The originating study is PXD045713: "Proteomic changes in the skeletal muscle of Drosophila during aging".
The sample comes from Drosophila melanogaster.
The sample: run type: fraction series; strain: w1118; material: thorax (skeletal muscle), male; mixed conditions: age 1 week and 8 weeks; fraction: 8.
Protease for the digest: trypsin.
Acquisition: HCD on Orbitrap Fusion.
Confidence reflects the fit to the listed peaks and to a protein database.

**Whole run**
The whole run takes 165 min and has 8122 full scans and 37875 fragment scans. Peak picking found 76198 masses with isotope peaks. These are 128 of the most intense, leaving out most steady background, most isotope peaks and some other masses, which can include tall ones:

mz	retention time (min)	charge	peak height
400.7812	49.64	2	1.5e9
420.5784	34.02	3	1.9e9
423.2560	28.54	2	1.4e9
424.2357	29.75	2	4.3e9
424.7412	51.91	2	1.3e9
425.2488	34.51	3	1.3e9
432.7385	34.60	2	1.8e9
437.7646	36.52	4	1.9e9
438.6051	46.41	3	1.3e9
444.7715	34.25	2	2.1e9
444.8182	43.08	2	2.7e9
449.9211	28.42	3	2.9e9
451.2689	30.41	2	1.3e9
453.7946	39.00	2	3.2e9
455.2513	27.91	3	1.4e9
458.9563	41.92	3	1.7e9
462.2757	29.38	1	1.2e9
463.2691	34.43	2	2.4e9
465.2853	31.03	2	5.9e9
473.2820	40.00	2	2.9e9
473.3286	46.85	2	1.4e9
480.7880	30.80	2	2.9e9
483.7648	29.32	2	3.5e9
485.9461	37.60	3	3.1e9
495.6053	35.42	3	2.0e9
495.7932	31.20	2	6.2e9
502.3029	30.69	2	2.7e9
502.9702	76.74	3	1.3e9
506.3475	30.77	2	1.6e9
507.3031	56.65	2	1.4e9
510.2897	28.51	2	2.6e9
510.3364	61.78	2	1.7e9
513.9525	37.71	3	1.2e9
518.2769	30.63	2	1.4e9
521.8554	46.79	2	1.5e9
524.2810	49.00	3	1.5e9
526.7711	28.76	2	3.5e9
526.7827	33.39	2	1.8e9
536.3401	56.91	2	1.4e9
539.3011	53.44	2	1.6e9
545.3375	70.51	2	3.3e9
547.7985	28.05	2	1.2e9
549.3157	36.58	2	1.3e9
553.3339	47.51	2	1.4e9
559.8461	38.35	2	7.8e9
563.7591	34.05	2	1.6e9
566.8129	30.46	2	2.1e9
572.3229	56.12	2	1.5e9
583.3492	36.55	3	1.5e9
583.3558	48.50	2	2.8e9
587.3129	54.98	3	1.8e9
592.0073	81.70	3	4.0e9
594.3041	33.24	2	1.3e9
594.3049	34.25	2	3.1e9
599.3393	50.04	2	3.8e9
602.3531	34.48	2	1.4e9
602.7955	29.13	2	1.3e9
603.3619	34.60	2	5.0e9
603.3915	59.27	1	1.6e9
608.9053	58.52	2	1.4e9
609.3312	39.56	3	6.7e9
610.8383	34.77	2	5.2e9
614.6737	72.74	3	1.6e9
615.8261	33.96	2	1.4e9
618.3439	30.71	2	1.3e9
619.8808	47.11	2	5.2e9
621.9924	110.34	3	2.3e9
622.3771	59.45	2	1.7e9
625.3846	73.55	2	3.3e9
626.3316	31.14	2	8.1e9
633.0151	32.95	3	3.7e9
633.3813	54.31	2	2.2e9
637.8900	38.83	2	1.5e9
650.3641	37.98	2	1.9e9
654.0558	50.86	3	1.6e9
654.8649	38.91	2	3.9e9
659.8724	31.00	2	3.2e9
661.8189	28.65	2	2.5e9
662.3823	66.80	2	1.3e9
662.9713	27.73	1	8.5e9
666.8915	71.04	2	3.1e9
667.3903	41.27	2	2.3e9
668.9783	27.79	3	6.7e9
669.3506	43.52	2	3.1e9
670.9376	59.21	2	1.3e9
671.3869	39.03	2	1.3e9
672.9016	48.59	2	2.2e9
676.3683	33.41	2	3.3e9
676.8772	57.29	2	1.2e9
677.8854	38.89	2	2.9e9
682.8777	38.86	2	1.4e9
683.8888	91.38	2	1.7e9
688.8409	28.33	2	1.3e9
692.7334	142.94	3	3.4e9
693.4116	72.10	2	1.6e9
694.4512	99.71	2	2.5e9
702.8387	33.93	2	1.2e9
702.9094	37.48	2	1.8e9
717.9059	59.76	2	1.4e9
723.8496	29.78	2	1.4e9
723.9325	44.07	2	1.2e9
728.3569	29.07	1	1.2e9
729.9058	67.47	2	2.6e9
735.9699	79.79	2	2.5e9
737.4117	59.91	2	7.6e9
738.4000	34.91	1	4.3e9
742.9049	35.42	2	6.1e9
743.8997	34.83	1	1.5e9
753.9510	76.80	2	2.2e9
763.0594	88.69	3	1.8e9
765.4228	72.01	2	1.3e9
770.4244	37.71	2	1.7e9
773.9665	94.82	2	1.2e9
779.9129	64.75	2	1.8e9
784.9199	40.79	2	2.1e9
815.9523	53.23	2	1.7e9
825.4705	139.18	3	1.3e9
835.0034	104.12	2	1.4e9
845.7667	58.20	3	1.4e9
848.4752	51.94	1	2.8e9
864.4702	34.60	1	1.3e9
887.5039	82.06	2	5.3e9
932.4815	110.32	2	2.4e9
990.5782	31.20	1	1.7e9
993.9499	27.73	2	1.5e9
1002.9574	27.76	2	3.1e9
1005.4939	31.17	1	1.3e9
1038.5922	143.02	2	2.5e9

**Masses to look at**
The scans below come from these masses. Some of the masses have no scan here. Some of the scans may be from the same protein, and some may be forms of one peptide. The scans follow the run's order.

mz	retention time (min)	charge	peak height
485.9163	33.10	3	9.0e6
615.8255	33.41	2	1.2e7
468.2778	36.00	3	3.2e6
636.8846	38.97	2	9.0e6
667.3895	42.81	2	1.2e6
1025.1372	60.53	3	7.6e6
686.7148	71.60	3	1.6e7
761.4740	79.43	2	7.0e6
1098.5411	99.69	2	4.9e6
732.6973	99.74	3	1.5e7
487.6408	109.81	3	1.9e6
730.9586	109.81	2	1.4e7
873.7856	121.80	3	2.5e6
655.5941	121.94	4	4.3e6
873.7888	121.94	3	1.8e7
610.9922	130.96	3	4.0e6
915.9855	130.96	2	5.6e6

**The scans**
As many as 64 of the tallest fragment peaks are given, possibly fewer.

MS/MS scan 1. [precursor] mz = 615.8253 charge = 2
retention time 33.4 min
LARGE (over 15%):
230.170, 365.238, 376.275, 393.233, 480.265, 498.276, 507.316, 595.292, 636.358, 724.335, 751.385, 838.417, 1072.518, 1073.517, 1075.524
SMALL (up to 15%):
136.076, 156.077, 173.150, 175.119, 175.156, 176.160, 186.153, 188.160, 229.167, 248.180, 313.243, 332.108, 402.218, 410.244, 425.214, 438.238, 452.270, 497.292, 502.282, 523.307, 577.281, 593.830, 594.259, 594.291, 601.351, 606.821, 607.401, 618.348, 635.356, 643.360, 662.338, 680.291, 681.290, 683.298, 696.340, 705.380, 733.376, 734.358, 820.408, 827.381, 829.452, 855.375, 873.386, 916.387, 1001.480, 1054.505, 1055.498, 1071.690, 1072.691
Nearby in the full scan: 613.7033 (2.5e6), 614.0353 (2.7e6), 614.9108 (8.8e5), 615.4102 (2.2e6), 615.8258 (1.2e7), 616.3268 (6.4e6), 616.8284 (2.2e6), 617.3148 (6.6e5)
Top hit: not identified

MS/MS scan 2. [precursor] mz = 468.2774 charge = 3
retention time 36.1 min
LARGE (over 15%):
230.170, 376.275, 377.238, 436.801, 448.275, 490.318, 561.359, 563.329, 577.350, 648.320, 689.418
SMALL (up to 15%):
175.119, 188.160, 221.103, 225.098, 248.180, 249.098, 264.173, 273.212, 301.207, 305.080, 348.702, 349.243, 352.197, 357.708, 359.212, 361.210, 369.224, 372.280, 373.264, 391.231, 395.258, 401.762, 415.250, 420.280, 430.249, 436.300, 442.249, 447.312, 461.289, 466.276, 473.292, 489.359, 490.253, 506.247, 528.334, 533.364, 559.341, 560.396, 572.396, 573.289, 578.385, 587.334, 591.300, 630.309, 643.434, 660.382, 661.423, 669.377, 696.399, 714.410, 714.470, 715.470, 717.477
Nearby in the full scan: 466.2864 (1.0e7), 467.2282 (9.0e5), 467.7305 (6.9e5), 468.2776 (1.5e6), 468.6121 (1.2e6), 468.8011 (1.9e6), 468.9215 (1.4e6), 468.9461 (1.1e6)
Top hit: (+229.16)-FAIQHSNK(+229.16)
Estimated confidence: near certain, 99%
Source protein: Receptor mediated endocytosis 8, isoform A (Rme-8, A1Z7S0)
Peaks accounted for:
225.098 → internal HS
230.170 → tag ion
348.702 → y4-H2O^2
349.243 → a1
357.708 → y4^2
376.275 → y1
377.238 → b1
420.280 → a2
448.275 → b2
473.292 → y2-NH3
490.318 → y2
533.364 → a3
559.341 → y3-H2O
561.359 → b3
577.350 → y3
661.423 → a4
689.418 → b4
696.399 → y4-H2O
714.410 → y4

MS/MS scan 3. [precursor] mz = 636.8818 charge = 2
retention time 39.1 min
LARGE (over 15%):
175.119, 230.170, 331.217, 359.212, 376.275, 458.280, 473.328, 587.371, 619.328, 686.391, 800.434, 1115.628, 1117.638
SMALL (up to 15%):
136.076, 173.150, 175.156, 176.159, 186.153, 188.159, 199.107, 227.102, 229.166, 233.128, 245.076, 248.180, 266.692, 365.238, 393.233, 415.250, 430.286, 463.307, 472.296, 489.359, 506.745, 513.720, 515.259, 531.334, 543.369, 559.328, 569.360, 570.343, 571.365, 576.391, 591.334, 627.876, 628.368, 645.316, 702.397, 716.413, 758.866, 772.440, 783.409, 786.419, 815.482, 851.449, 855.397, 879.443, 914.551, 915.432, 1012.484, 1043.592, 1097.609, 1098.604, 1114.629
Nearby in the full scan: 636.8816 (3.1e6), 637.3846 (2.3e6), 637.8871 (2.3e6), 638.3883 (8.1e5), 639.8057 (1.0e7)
Top hit: (+229.16)-EVLDNPK(+229.16)
Estimated confidence: near certain, 99%
Source protein: RE52038p (Ugt37B1, Q9VMG1)
Peaks accounted for:
230.170 → tag ion
331.217 → a1
359.212 → b1
376.275 → y1
430.286 → a2
458.280 → b2
473.328 → y2
543.369 → a3
569.360 → y3-H2O
570.343 → y3-NH3
571.365 → b3
587.371 → y3
627.876 → precursor-H2O^2
628.368 → precursor-NH3^2
686.391 → b4
702.397 → y4
772.440 → a5
783.409 → b5-NH3
800.434 → b5
815.482 → y5
914.551 → y6

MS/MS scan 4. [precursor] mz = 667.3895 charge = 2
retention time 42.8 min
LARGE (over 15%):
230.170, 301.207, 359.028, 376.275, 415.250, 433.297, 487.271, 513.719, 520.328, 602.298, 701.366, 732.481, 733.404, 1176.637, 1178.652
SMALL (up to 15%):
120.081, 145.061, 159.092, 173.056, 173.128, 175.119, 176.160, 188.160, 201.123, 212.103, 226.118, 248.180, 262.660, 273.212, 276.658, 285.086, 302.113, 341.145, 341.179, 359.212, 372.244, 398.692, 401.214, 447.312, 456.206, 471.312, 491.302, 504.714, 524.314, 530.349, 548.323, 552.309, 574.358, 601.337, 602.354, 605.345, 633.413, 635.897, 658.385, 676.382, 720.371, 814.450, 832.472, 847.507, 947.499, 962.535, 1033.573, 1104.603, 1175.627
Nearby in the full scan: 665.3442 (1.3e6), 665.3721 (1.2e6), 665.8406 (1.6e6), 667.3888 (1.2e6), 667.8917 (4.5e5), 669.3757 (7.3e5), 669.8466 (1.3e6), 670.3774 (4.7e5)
Top hit: (+229.16)-AADDVISGK(+229.16)
Estimated confidence: near certain, 99%
Source protein: fumarate hydratase (Fum1, Q8SXM1)
Peaks accounted for:
230.170 → tag ion
273.212 → a1
301.207 → b1
372.244 → b2
376.275 → y1
415.250 → y6-H2O^2
433.297 → y2
487.271 → b3
520.328 → y3
602.298 → b4
633.413 → y4
658.385 → precursor-H2O^2
701.366 → b5
732.481 → y5
814.450 → b6
847.507 → y6
962.535 → y7
1033.573 → y8

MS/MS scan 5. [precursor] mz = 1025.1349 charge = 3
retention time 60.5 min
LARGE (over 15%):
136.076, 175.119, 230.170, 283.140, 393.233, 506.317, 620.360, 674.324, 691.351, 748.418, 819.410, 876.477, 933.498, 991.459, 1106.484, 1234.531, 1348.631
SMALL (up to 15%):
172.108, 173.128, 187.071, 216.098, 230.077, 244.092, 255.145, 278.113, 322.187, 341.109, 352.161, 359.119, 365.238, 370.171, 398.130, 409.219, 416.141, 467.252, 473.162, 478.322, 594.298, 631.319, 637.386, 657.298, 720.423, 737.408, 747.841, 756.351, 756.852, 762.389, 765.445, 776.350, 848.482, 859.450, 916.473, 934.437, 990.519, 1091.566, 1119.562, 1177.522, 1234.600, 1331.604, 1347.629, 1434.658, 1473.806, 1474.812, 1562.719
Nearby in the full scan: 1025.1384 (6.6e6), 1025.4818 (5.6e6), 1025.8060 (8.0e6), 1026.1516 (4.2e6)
Top hit: (+229.16)-YLNQQGGEDNYGASLGADGDGAPGQSFR
Estimated confidence: very likely, 90%
Source protein: Protein kinase C (Pkc98E, P13678)
Peaks accounted for:
136.076 → imm. Y
175.119 → y1
187.071 → internal GE
216.098 → internal QS
230.077 → internal DN
230.170 → tag ion
244.092 → internal GGE
278.113 → internal NY
283.140 → internal PGQ
322.187 → y2
341.109 → internal EDN-H2O
359.119 → internal EDN
365.238 → a1
370.171 → internal PGQS
393.233 → b1
409.219 → y3
416.141 → internal GEDN
478.322 → a2
506.317 → b2
594.298 → y5
620.360 → b3
674.324 → y14^2
691.351 → y6
720.423 → a4
748.418 → b4
762.389 → y7
819.410 → y8
848.482 → a5
859.450 → b5-NH3
876.477 → b5
916.473 → b6-NH3
933.498 → b6
934.437 → y9
990.519 → b7
991.459 → y10
1091.566 → a8
1106.484 → y11
1119.562 → b8
1177.522 → y12
1234.600 → b9
1331.604 → b10-NH3
1347.629 → y14
1348.631 → b10
1434.658 → y15
1562.719 → y17

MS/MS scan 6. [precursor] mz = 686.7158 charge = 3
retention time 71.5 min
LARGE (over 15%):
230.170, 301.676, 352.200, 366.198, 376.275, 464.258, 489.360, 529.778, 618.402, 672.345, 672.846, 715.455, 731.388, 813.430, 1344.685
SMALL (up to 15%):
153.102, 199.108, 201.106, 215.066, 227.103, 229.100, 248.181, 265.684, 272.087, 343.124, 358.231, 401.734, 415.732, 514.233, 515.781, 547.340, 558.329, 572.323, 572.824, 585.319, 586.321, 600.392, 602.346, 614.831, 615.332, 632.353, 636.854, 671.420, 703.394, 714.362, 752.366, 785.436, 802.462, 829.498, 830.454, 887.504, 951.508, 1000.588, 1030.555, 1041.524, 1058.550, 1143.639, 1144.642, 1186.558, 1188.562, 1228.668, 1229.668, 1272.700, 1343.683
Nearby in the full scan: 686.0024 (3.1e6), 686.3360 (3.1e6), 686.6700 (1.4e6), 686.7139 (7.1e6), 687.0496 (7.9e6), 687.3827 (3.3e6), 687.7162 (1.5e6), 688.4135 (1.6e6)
Top hit: (+229.16)-TRDEVPMLGDPELK(+229.16)
Estimated confidence: near certain, 99%
Source protein: Bifunctional glutamate/proline--tRNA ligase (GluProRS, P28668)
Peaks accounted for:
199.108 → internal PE-CO
201.106 → internal PM-CO
227.103 → internal PE
229.100 → internal PM
230.170 → tag ion
301.676 → b3^2
358.231 → y4^2
366.198 → b4^2
376.275 → y1
415.732 → b5^2
464.258 → b6^2
489.360 → y2
514.233 → internal PMLGD
529.778 → b7^2
585.319 → b3-NH3
586.321 → b8^2
600.392 → y3-H2O
602.346 → b3
614.831 → b9^2
615.332 → b9^2 M+1
618.402 → y3
672.345 → b10^2
672.846 → b10^2 M+1
703.394 → a4
714.362 → b4-NH3
715.455 → y4
731.388 → b4
802.462 → a5
813.430 → b5-NH3
830.454 → b5
887.504 → y6
1000.588 → y7
1030.555 → a7
1041.524 → b7-NH3
1058.550 → b7
1343.683 → b10
1344.685 → b10 M+1

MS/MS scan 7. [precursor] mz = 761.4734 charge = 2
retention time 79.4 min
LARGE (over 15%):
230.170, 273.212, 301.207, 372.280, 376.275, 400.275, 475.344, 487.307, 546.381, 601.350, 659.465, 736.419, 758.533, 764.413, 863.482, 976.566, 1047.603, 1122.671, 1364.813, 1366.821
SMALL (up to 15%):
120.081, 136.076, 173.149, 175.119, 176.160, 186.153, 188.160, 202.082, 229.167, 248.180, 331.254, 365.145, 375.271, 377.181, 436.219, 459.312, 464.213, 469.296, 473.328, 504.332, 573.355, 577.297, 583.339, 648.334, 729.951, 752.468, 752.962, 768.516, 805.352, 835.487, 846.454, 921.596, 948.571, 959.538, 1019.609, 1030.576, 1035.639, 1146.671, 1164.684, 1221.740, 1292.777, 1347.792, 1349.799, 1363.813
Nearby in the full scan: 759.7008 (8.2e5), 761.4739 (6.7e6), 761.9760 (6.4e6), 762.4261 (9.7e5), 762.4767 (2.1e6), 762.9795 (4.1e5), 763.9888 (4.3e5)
Top hit: (+229.16)-AVSNYVLAVK(+229.16)
Estimated confidence: near certain, 99%
Source protein: alpha-glucosidase (Mal-A4, A1Z7E8)
Peaks accounted for:
136.076 → imm. Y
202.082 → internal SN
230.170 → tag ion
273.212 → a1
301.207 → b1
365.145 → internal SNY
372.280 → a2
376.275 → y1
377.181 → internal NYV
400.275 → b2
459.312 → a3
464.213 → internal VSNY
469.296 → b3-H2O
475.344 → y2
487.307 → b3
546.381 → y3
573.355 → a4
583.339 → b4-H2O
601.350 → b4
659.465 → y4
736.419 → a5
752.468 → precursor-H2O^2
752.962 → precursor-NH3^2
758.533 → y5
764.413 → b5
835.487 → a6
846.454 → b6-NH3
863.482 → b6
921.596 → y6
948.571 → a7
959.538 → b7-NH3
976.566 → b7
1019.609 → a8
1030.576 → b8-NH3
1035.639 → y7
1047.603 → b8
1122.671 → y8
1146.671 → b9
1221.740 → y9

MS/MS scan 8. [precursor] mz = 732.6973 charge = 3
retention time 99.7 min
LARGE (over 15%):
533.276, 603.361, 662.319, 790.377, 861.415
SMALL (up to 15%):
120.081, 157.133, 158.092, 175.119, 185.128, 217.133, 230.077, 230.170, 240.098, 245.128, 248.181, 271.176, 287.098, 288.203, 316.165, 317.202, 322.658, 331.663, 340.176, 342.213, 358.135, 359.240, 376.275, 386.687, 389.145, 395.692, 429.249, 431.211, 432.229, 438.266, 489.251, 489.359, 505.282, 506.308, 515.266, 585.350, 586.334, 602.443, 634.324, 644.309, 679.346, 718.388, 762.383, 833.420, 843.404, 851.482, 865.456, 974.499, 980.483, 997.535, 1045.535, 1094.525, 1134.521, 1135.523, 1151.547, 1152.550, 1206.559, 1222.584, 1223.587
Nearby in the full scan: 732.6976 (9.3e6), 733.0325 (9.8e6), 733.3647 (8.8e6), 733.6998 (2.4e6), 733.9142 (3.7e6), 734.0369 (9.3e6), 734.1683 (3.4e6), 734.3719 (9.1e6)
Top hit: (+229.16)-SDTEQALAGNDFDPFALR
Estimated confidence: near certain, 99%
Source protein: Proton-coupled amino acid transporter-like protein pathetic (path, Q9VT04)
Peaks accounted for:
120.081 → imm. F
157.133 → internal AL-CO
158.092 → y1-NH3
175.119 → y1
185.128 → internal AL
217.133 → internal PF-CO
230.077 → internal ND
230.170 → tag ion
245.128 → internal PF
271.176 → y2-NH3
287.098 → internal GND
288.203 → y2
316.165 → internal PFA
317.202 → b1
342.213 → y3-NH3
358.135 → internal AGND
359.240 → y3
429.249 → internal PFAL
432.229 → b2
505.282 → a3
506.308 → y4
515.266 → b3-H2O
533.276 → b3
586.334 → y5-NH3
603.361 → y5
634.324 → a4
644.309 → b4-H2O
662.319 → b4
718.388 → y6
762.383 → a5
790.377 → b5
833.420 → a6
843.404 → b6-H2O
861.415 → b6
865.456 → y7
974.499 → b7
980.483 → y8
1045.535 → b8
1094.525 → y9
1134.521 → y10-NH3
1135.523 → y10-NH3 M+1
1151.547 → y10
1152.550 → y10 M+1
1222.584 → y11
1223.587 → y11 M+1

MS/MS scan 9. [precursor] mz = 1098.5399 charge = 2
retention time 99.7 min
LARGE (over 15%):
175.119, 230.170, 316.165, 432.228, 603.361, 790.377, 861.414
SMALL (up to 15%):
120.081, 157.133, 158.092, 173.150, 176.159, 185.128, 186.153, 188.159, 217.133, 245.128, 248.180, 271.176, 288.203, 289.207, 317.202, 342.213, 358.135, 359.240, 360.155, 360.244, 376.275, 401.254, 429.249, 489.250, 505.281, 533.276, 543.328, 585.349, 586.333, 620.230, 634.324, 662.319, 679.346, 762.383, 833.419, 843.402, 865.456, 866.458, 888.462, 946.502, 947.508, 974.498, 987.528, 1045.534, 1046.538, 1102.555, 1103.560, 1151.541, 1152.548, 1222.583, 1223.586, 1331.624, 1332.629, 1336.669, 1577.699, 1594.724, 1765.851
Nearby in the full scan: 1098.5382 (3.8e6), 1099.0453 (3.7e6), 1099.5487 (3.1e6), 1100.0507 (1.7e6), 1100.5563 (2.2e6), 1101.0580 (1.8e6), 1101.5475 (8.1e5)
The same neutral mass as scan 8, in a different charge state and at about the same time. The peaks in common include that scan's b8, y1, y2, y3, y5, y7, y10 and y11.
Top hit: (+229.16)-SDTEQALAGNDFDPFALR
Estimated confidence: near certain, 99%
Source protein: Proton-coupled amino acid transporter-like protein pathetic (path, Q9VT04)
Peaks accounted for:
120.081 → imm. F
157.133 → internal AL-CO
158.092 → y1-NH3
175.119 → y1
185.128 → internal AL
217.133 → internal PF-CO
230.170 → tag ion
245.128 → internal PF
271.176 → y2-NH3
288.203 → y2
289.207 → a1
316.165 → internal PFA
317.202 → b1
342.213 → y3-NH3
358.135 → internal AGND
359.240 → y3
360.155 → internal FDP
429.249 → internal PFAL
432.228 → b2
505.281 → a3
533.276 → b3
586.333 → y5-NH3
603.361 → y5
634.324 → a4
662.319 → b4
762.383 → a5
790.377 → b5
833.419 → a6
843.402 → b6-H2O
861.414 → b6
865.456 → y7
866.458 → y7 M+1
946.502 → a7
974.498 → b7
1045.534 → b8
1046.538 → b8 M+1
1102.555 → b9
1151.541 → y10
1152.548 → y10 M+1
1222.583 → y11
1331.624 → b11

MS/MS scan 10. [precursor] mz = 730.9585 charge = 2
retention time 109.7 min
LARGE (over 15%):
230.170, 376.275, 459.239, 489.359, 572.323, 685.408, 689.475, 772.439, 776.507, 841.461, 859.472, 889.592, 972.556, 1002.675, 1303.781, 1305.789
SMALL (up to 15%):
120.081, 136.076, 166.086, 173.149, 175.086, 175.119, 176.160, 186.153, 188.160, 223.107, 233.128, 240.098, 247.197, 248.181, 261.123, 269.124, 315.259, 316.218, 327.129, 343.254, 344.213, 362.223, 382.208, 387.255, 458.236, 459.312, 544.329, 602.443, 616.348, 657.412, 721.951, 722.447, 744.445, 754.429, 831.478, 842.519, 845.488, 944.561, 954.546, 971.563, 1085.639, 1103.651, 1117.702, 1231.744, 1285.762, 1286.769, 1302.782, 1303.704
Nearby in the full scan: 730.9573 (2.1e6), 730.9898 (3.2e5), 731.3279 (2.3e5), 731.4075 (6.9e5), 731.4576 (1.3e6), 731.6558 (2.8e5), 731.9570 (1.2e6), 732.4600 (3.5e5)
Top hit: (+229.16)-NDILSSILK(+229.16)
Estimated confidence: near certain, 99%
Source protein: Receptor mediated endocytosis 8, isoform A (Rme-8, A1Z7S0)
Peaks accounted for:
230.170 → tag ion
316.218 → a1
344.213 → b1
376.275 → y1
459.239 → b2
489.359 → y2
544.329 → a3
572.323 → b3
602.443 → y3
657.412 → a4
685.408 → b4
689.475 → y4
721.951 → precursor-H2O^2
722.447 → precursor-NH3^2
744.445 → a5
754.429 → b5-H2O
772.439 → b5
776.507 → y5
831.478 → a6
841.461 → b6-H2O
859.472 → b6
889.592 → y6
944.561 → a7
954.546 → b7-H2O
972.556 → b7
1002.675 → y7
1085.639 → b8
1117.702 → y8

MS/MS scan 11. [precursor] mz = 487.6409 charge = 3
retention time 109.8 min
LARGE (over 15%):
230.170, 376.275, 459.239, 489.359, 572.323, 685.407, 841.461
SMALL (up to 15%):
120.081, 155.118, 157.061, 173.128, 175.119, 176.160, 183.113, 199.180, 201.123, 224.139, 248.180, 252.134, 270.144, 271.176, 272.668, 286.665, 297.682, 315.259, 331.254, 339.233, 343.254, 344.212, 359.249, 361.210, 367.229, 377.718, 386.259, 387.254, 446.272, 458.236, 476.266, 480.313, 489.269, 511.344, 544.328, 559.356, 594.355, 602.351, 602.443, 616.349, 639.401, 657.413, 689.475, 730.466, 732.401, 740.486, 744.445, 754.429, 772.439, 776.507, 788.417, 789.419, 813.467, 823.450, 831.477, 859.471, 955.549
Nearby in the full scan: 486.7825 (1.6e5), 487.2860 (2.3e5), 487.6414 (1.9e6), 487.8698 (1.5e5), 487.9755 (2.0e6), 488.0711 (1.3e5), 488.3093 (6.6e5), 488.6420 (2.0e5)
Same neutral mass as scan 10, at another charge and at about the same time. Recurring here: that scan's b4, b5, b6, y1, y2, y3, y4 and y5.
Top hit: (+229.16)-NDILSSILK(+229.16)
Estimated confidence: near certain, 99%
Source protein: Receptor mediated endocytosis 8, isoform A (Rme-8, A1Z7S0)
Peaks accounted for:
173.128 → internal LS-CO
183.113 → internal LS-H2O
201.123 → internal LS
230.170 → tag ion
344.212 → b1
359.249 → y1-NH3
376.275 → y1
459.239 → b2
489.359 → y2
544.328 → a3
559.356 → y8^2
572.323 → b3
602.443 → y3
657.413 → a4
685.407 → b4
689.475 → y4
744.445 → a5
754.429 → b5-H2O
772.439 → b5
776.507 → y5
831.477 → a6
841.461 → b6-H2O
859.471 → b6

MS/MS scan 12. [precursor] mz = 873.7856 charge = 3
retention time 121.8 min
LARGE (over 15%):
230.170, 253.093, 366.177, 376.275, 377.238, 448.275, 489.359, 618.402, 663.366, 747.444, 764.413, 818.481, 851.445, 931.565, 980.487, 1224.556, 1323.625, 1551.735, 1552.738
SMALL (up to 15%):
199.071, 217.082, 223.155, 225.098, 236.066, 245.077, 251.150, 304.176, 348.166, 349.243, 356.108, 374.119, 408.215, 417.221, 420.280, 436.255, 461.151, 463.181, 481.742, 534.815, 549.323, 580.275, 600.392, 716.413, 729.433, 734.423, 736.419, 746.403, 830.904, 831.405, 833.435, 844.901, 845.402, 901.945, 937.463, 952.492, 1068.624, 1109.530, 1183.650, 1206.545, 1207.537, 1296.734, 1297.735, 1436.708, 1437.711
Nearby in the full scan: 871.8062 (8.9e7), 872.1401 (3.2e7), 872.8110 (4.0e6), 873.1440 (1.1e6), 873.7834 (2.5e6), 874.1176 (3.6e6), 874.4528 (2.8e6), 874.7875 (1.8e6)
Top hit: (+229.16)-FATNTSEEDVIDHLAEELK(+229.16)
Estimated confidence: very likely, 90%
Source protein: GH11843p (Dmel\CG13928, Q9W0C3)
Peaks accounted for:
199.071 → internal SE-H2O
217.082 → internal SE
223.155 → internal HL-CO
225.098 → internal DH-CO
230.170 → tag ion
245.077 → internal ED
251.150 → internal HL
253.093 → internal DH
349.243 → a1
356.108 → internal EED-H2O
366.177 → internal IDH
374.119 → internal EED
376.275 → y1
377.238 → b1
420.280 → a2
448.275 → b2
461.151 → internal SEED
489.359 → y2
534.815 → y7^2
549.323 → b3
600.392 → y3-H2O
618.402 → y3
663.366 → b4
729.433 → y4-H2O
736.419 → a5
746.403 → b5-H2O
747.444 → y4
764.413 → b5
818.481 → y5
833.435 → b6-H2O
844.901 → b13^2
845.402 → b13^2 M+1
851.445 → b6
931.565 → y6
952.492 → a7
980.487 → b7
1068.624 → y7
1109.530 → b8
1183.650 → y8
1206.545 → b9-H2O
1207.537 → b9-NH3
1224.556 → b9
1296.734 → y9
1297.735 → y9 M+1
1323.625 → b10
1436.708 → b11
1437.711 → b11 M+1
1551.735 → b12
1552.738 → b12 M+1

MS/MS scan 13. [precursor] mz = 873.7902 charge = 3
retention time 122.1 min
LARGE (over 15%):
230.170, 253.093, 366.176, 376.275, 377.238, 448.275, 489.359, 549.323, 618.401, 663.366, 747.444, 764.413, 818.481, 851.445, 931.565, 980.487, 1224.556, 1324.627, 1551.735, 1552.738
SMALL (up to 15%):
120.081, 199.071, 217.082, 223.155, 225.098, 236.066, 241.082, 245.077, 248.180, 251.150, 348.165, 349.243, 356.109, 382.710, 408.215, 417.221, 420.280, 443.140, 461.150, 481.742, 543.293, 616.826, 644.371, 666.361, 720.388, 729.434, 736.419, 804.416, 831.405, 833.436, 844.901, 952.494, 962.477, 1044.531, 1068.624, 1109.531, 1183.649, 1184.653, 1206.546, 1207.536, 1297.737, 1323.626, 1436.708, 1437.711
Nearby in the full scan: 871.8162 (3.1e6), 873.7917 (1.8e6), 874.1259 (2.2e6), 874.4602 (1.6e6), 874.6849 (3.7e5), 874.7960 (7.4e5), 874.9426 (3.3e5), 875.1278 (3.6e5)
Same precursor as scan 12 and at about the same time. Shared peaks include scan 12's y1, y2, y3, y4, y5, y6, y7 and y8.
Top hit: (+229.16)-FATNTSEEDVIDHLAEELK(+229.16)
Estimated confidence: near certain, 99%
Source protein: GH11843p (Dmel\CG13928, Q9W0C3)
Peaks accounted for:
120.081 → imm. F
199.071 → internal SE-H2O
217.082 → internal SE
223.155 → internal HL-CO
225.098 → internal DH-CO
230.170 → tag ion
245.077 → internal ED
251.150 → internal HL
253.093 → internal DH
349.243 → a1
366.176 → internal IDH
376.275 → y1
377.238 → b1
420.280 → a2
448.275 → b2
461.150 → internal SEED
489.359 → y2
549.323 → b3
618.401 → y3
663.366 → b4
729.434 → y4-H2O
736.419 → a5
747.444 → y4
764.413 → b5
818.481 → y5
833.436 → b6-H2O
844.901 → b13^2
851.445 → b6
931.565 → y6
952.494 → a7
962.477 → b7-H2O
980.487 → b7
1068.624 → y7
1109.531 → b8
1183.649 → y8
1184.653 → y8 M+1
1206.546 → b9-H2O
1207.536 → b9-NH3
1224.556 → b9
1323.626 → b10
1324.627 → b10 M+1
1436.708 → b11
1437.711 → b11 M+1
1551.735 → b12
1552.738 → b12 M+1

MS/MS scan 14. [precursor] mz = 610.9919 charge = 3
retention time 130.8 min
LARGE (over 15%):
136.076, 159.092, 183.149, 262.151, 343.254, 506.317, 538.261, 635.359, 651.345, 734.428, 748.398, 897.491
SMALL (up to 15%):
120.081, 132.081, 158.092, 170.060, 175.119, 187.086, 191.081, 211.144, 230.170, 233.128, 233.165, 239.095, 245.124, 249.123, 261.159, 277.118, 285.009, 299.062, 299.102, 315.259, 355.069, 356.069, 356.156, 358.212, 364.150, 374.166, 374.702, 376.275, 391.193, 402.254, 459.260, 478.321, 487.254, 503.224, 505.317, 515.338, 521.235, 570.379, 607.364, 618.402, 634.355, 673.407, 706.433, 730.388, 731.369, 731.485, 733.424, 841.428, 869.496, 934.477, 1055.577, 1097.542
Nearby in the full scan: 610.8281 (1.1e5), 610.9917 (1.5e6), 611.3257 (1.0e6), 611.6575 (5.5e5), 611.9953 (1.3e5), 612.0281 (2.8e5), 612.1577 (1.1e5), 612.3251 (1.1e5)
Top hit: (+229.16)-IYEVYWPIFESR
Estimated confidence: near certain, 99%
Source protein: Crossveinless d (cv-d, Q9VF24)
Peaks accounted for:
120.081 → imm. F
136.076 → imm. Y
158.092 → y1-NH3
159.092 → imm. W
175.119 → y1
183.149 → internal PI-CO
211.144 → internal PI
230.170 → tag ion
233.165 → internal IF-CO
245.124 → y2-NH3
249.123 → internal FE-CO
261.159 → internal IF
262.151 → y2
277.118 → internal FE
315.259 → a1
343.254 → b1
358.212 → internal PIF
364.150 → internal FES
374.166 → y3-NH3
374.702 → y6^2
391.193 → y3
478.321 → a2
487.254 → internal PIFE
506.317 → b2
521.235 → y4-NH3
538.261 → y4
607.364 → a3
635.359 → b3
651.345 → y5
706.433 → a4
730.388 → y6-H2O
731.369 → y6-NH3
734.428 → b4
748.398 → y6
869.496 → a5
897.491 → b5
934.477 → y7
1097.542 → y8

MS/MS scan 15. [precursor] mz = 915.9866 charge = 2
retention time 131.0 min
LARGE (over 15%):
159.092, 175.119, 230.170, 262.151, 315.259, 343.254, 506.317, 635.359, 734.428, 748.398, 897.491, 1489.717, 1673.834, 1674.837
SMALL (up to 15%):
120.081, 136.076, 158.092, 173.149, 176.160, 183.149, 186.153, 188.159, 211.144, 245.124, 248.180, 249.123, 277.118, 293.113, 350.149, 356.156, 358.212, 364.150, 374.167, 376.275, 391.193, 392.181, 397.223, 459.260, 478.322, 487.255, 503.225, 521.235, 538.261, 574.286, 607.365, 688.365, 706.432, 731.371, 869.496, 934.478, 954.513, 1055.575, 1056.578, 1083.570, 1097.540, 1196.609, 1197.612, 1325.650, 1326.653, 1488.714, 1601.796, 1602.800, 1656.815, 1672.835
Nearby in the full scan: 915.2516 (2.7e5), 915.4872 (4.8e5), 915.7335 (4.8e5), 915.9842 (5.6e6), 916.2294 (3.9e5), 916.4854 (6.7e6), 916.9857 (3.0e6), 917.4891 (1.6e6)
The same neutral mass as scan 14, in a different charge state and at about the same time. Recurring here: that scan's b5, y1, y2, y3, y4, y6, y7 and y8.
Top hit: (+229.16)-IYEVYWPIFESR
Estimated confidence: near certain, 99%
Source protein: Crossveinless d (cv-d, Q9VF24)
Peaks accounted for:
120.081 → imm. F
136.076 → imm. Y
158.092 → y1-NH3
159.092 → imm. W
175.119 → y1
183.149 → internal PI-CO
211.144 → internal PI
230.170 → tag ion
245.124 → y2-NH3
249.123 → internal FE-CO
262.151 → y2
277.118 → internal FE
293.113 → internal YE
315.259 → a1
343.254 → b1
350.149 → internal YW
358.212 → internal PIF
364.150 → internal FES
374.167 → y3-NH3
391.193 → y3
392.181 → internal YEV
397.223 → internal WPI
478.322 → a2
487.255 → internal PIFE
506.317 → b2
521.235 → y4-NH3
538.261 → y4
574.286 → internal PIFES
607.365 → a3
635.359 → b3
706.432 → a4
731.371 → y6-NH3
734.428 → b4
748.398 → y6
869.496 → a5
897.491 → b5
934.478 → y7
1055.575 → a6
1056.578 → a6 M+1
1083.570 → b6
1097.540 → y8
1196.609 → y9
1197.612 → y9 M+1
1325.650 → y10
1326.653 → y10 M+1
1488.714 → y11
1489.717 → y11 M+1

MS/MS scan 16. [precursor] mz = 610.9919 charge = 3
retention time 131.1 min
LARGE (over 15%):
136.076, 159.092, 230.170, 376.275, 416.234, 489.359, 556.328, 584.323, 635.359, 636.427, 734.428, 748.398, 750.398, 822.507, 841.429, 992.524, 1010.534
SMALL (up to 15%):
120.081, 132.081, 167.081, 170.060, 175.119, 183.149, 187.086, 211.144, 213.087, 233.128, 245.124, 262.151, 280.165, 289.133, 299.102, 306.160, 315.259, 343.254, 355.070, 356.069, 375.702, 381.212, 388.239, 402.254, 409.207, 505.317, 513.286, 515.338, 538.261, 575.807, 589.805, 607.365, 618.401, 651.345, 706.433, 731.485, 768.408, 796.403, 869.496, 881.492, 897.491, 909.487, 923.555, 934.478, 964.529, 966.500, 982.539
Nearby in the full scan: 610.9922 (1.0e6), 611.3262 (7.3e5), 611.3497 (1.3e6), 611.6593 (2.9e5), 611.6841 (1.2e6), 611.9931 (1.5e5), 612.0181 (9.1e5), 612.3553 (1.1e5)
Same precursor as scan 14 and at about the same time. Shared peaks include that scan's b4, b5, y1, y2, y4, y5, y6 and y7.
Top hit: (+229.16)-IYEVYWPIFESR
Estimated confidence: near certain, 99%
Source protein: Crossveinless d (cv-d, Q9VF24)
Peaks accounted for:
120.081 → imm. F
136.076 → imm. Y
159.092 → imm. W
175.119 → y1
230.170 → tag ion
245.124 → y2-NH3
262.151 → y2
315.259 → a1
343.254 → b1
538.261 → y4
589.805 → y9-H2O^2
607.365 → a3
635.359 → b3
651.345 → y5
706.433 → a4
734.428 → b4
748.398 → y6
869.496 → a5
897.491 → b5
934.478 → y7

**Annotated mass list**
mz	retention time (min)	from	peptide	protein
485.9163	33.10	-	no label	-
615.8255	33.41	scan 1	no label	-
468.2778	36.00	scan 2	(+229.16)-FAIQHSNK(+229.16)	Rme-8
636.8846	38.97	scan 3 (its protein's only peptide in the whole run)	(+229.16)-EVLDNPK(+229.16)	Ugt37B1 (rests on one peptide)
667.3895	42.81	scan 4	(+229.16)-AADDVISGK(+229.16)	Fum1
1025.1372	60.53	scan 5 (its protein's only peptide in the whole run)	(+229.16)-YLNQQGGEDNYGASLGADGDGAPGQSFR	Pkc98E (rests on one peptide)
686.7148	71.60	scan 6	(+229.16)-TRDEVPMLGDPELK(+229.16)	GluProRS
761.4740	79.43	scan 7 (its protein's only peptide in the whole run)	(+229.16)-AVSNYVLAVK(+229.16)	Mal-A4 (rests on one peptide)
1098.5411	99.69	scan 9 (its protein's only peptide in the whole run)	(+229.16)-SDTEQALAGNDFDPFALR	path (rests on one peptide)
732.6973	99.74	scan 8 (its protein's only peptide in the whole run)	(+229.16)-SDTEQALAGNDFDPFALR	path (rests on one peptide)
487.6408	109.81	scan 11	(+229.16)-NDILSSILK(+229.16)	Rme-8
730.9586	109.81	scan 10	(+229.16)-NDILSSILK(+229.16)	Rme-8
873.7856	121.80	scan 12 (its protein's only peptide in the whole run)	(+229.16)-FATNTSEEDVIDHLAEELK(+229.16)	GH11843p (Q9W0C3) (rests on one peptide)
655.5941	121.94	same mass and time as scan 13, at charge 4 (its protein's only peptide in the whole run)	(+229.16)-FATNTSEEDVIDHLAEELK(+229.16)	GH11843p (Q9W0C3) (rests on one peptide)
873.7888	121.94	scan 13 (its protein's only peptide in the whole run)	(+229.16)-FATNTSEEDVIDHLAEELK(+229.16)	GH11843p (Q9W0C3) (rests on one peptide)
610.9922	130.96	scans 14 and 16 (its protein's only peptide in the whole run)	(+229.16)-IYEVYWPIFESR	cv-d (rests on one peptide)
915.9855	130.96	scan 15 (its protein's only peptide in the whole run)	(+229.16)-IYEVYWPIFESR	cv-d (rests on one peptide)

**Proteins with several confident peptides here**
- Scans 2, 10 and 11: 2 peptides of Receptor mediated endocytosis 8, isoform A (Rme-8, A1Z7S0). These scans cover residues 90-98 and 693-700 of its 2408 residues.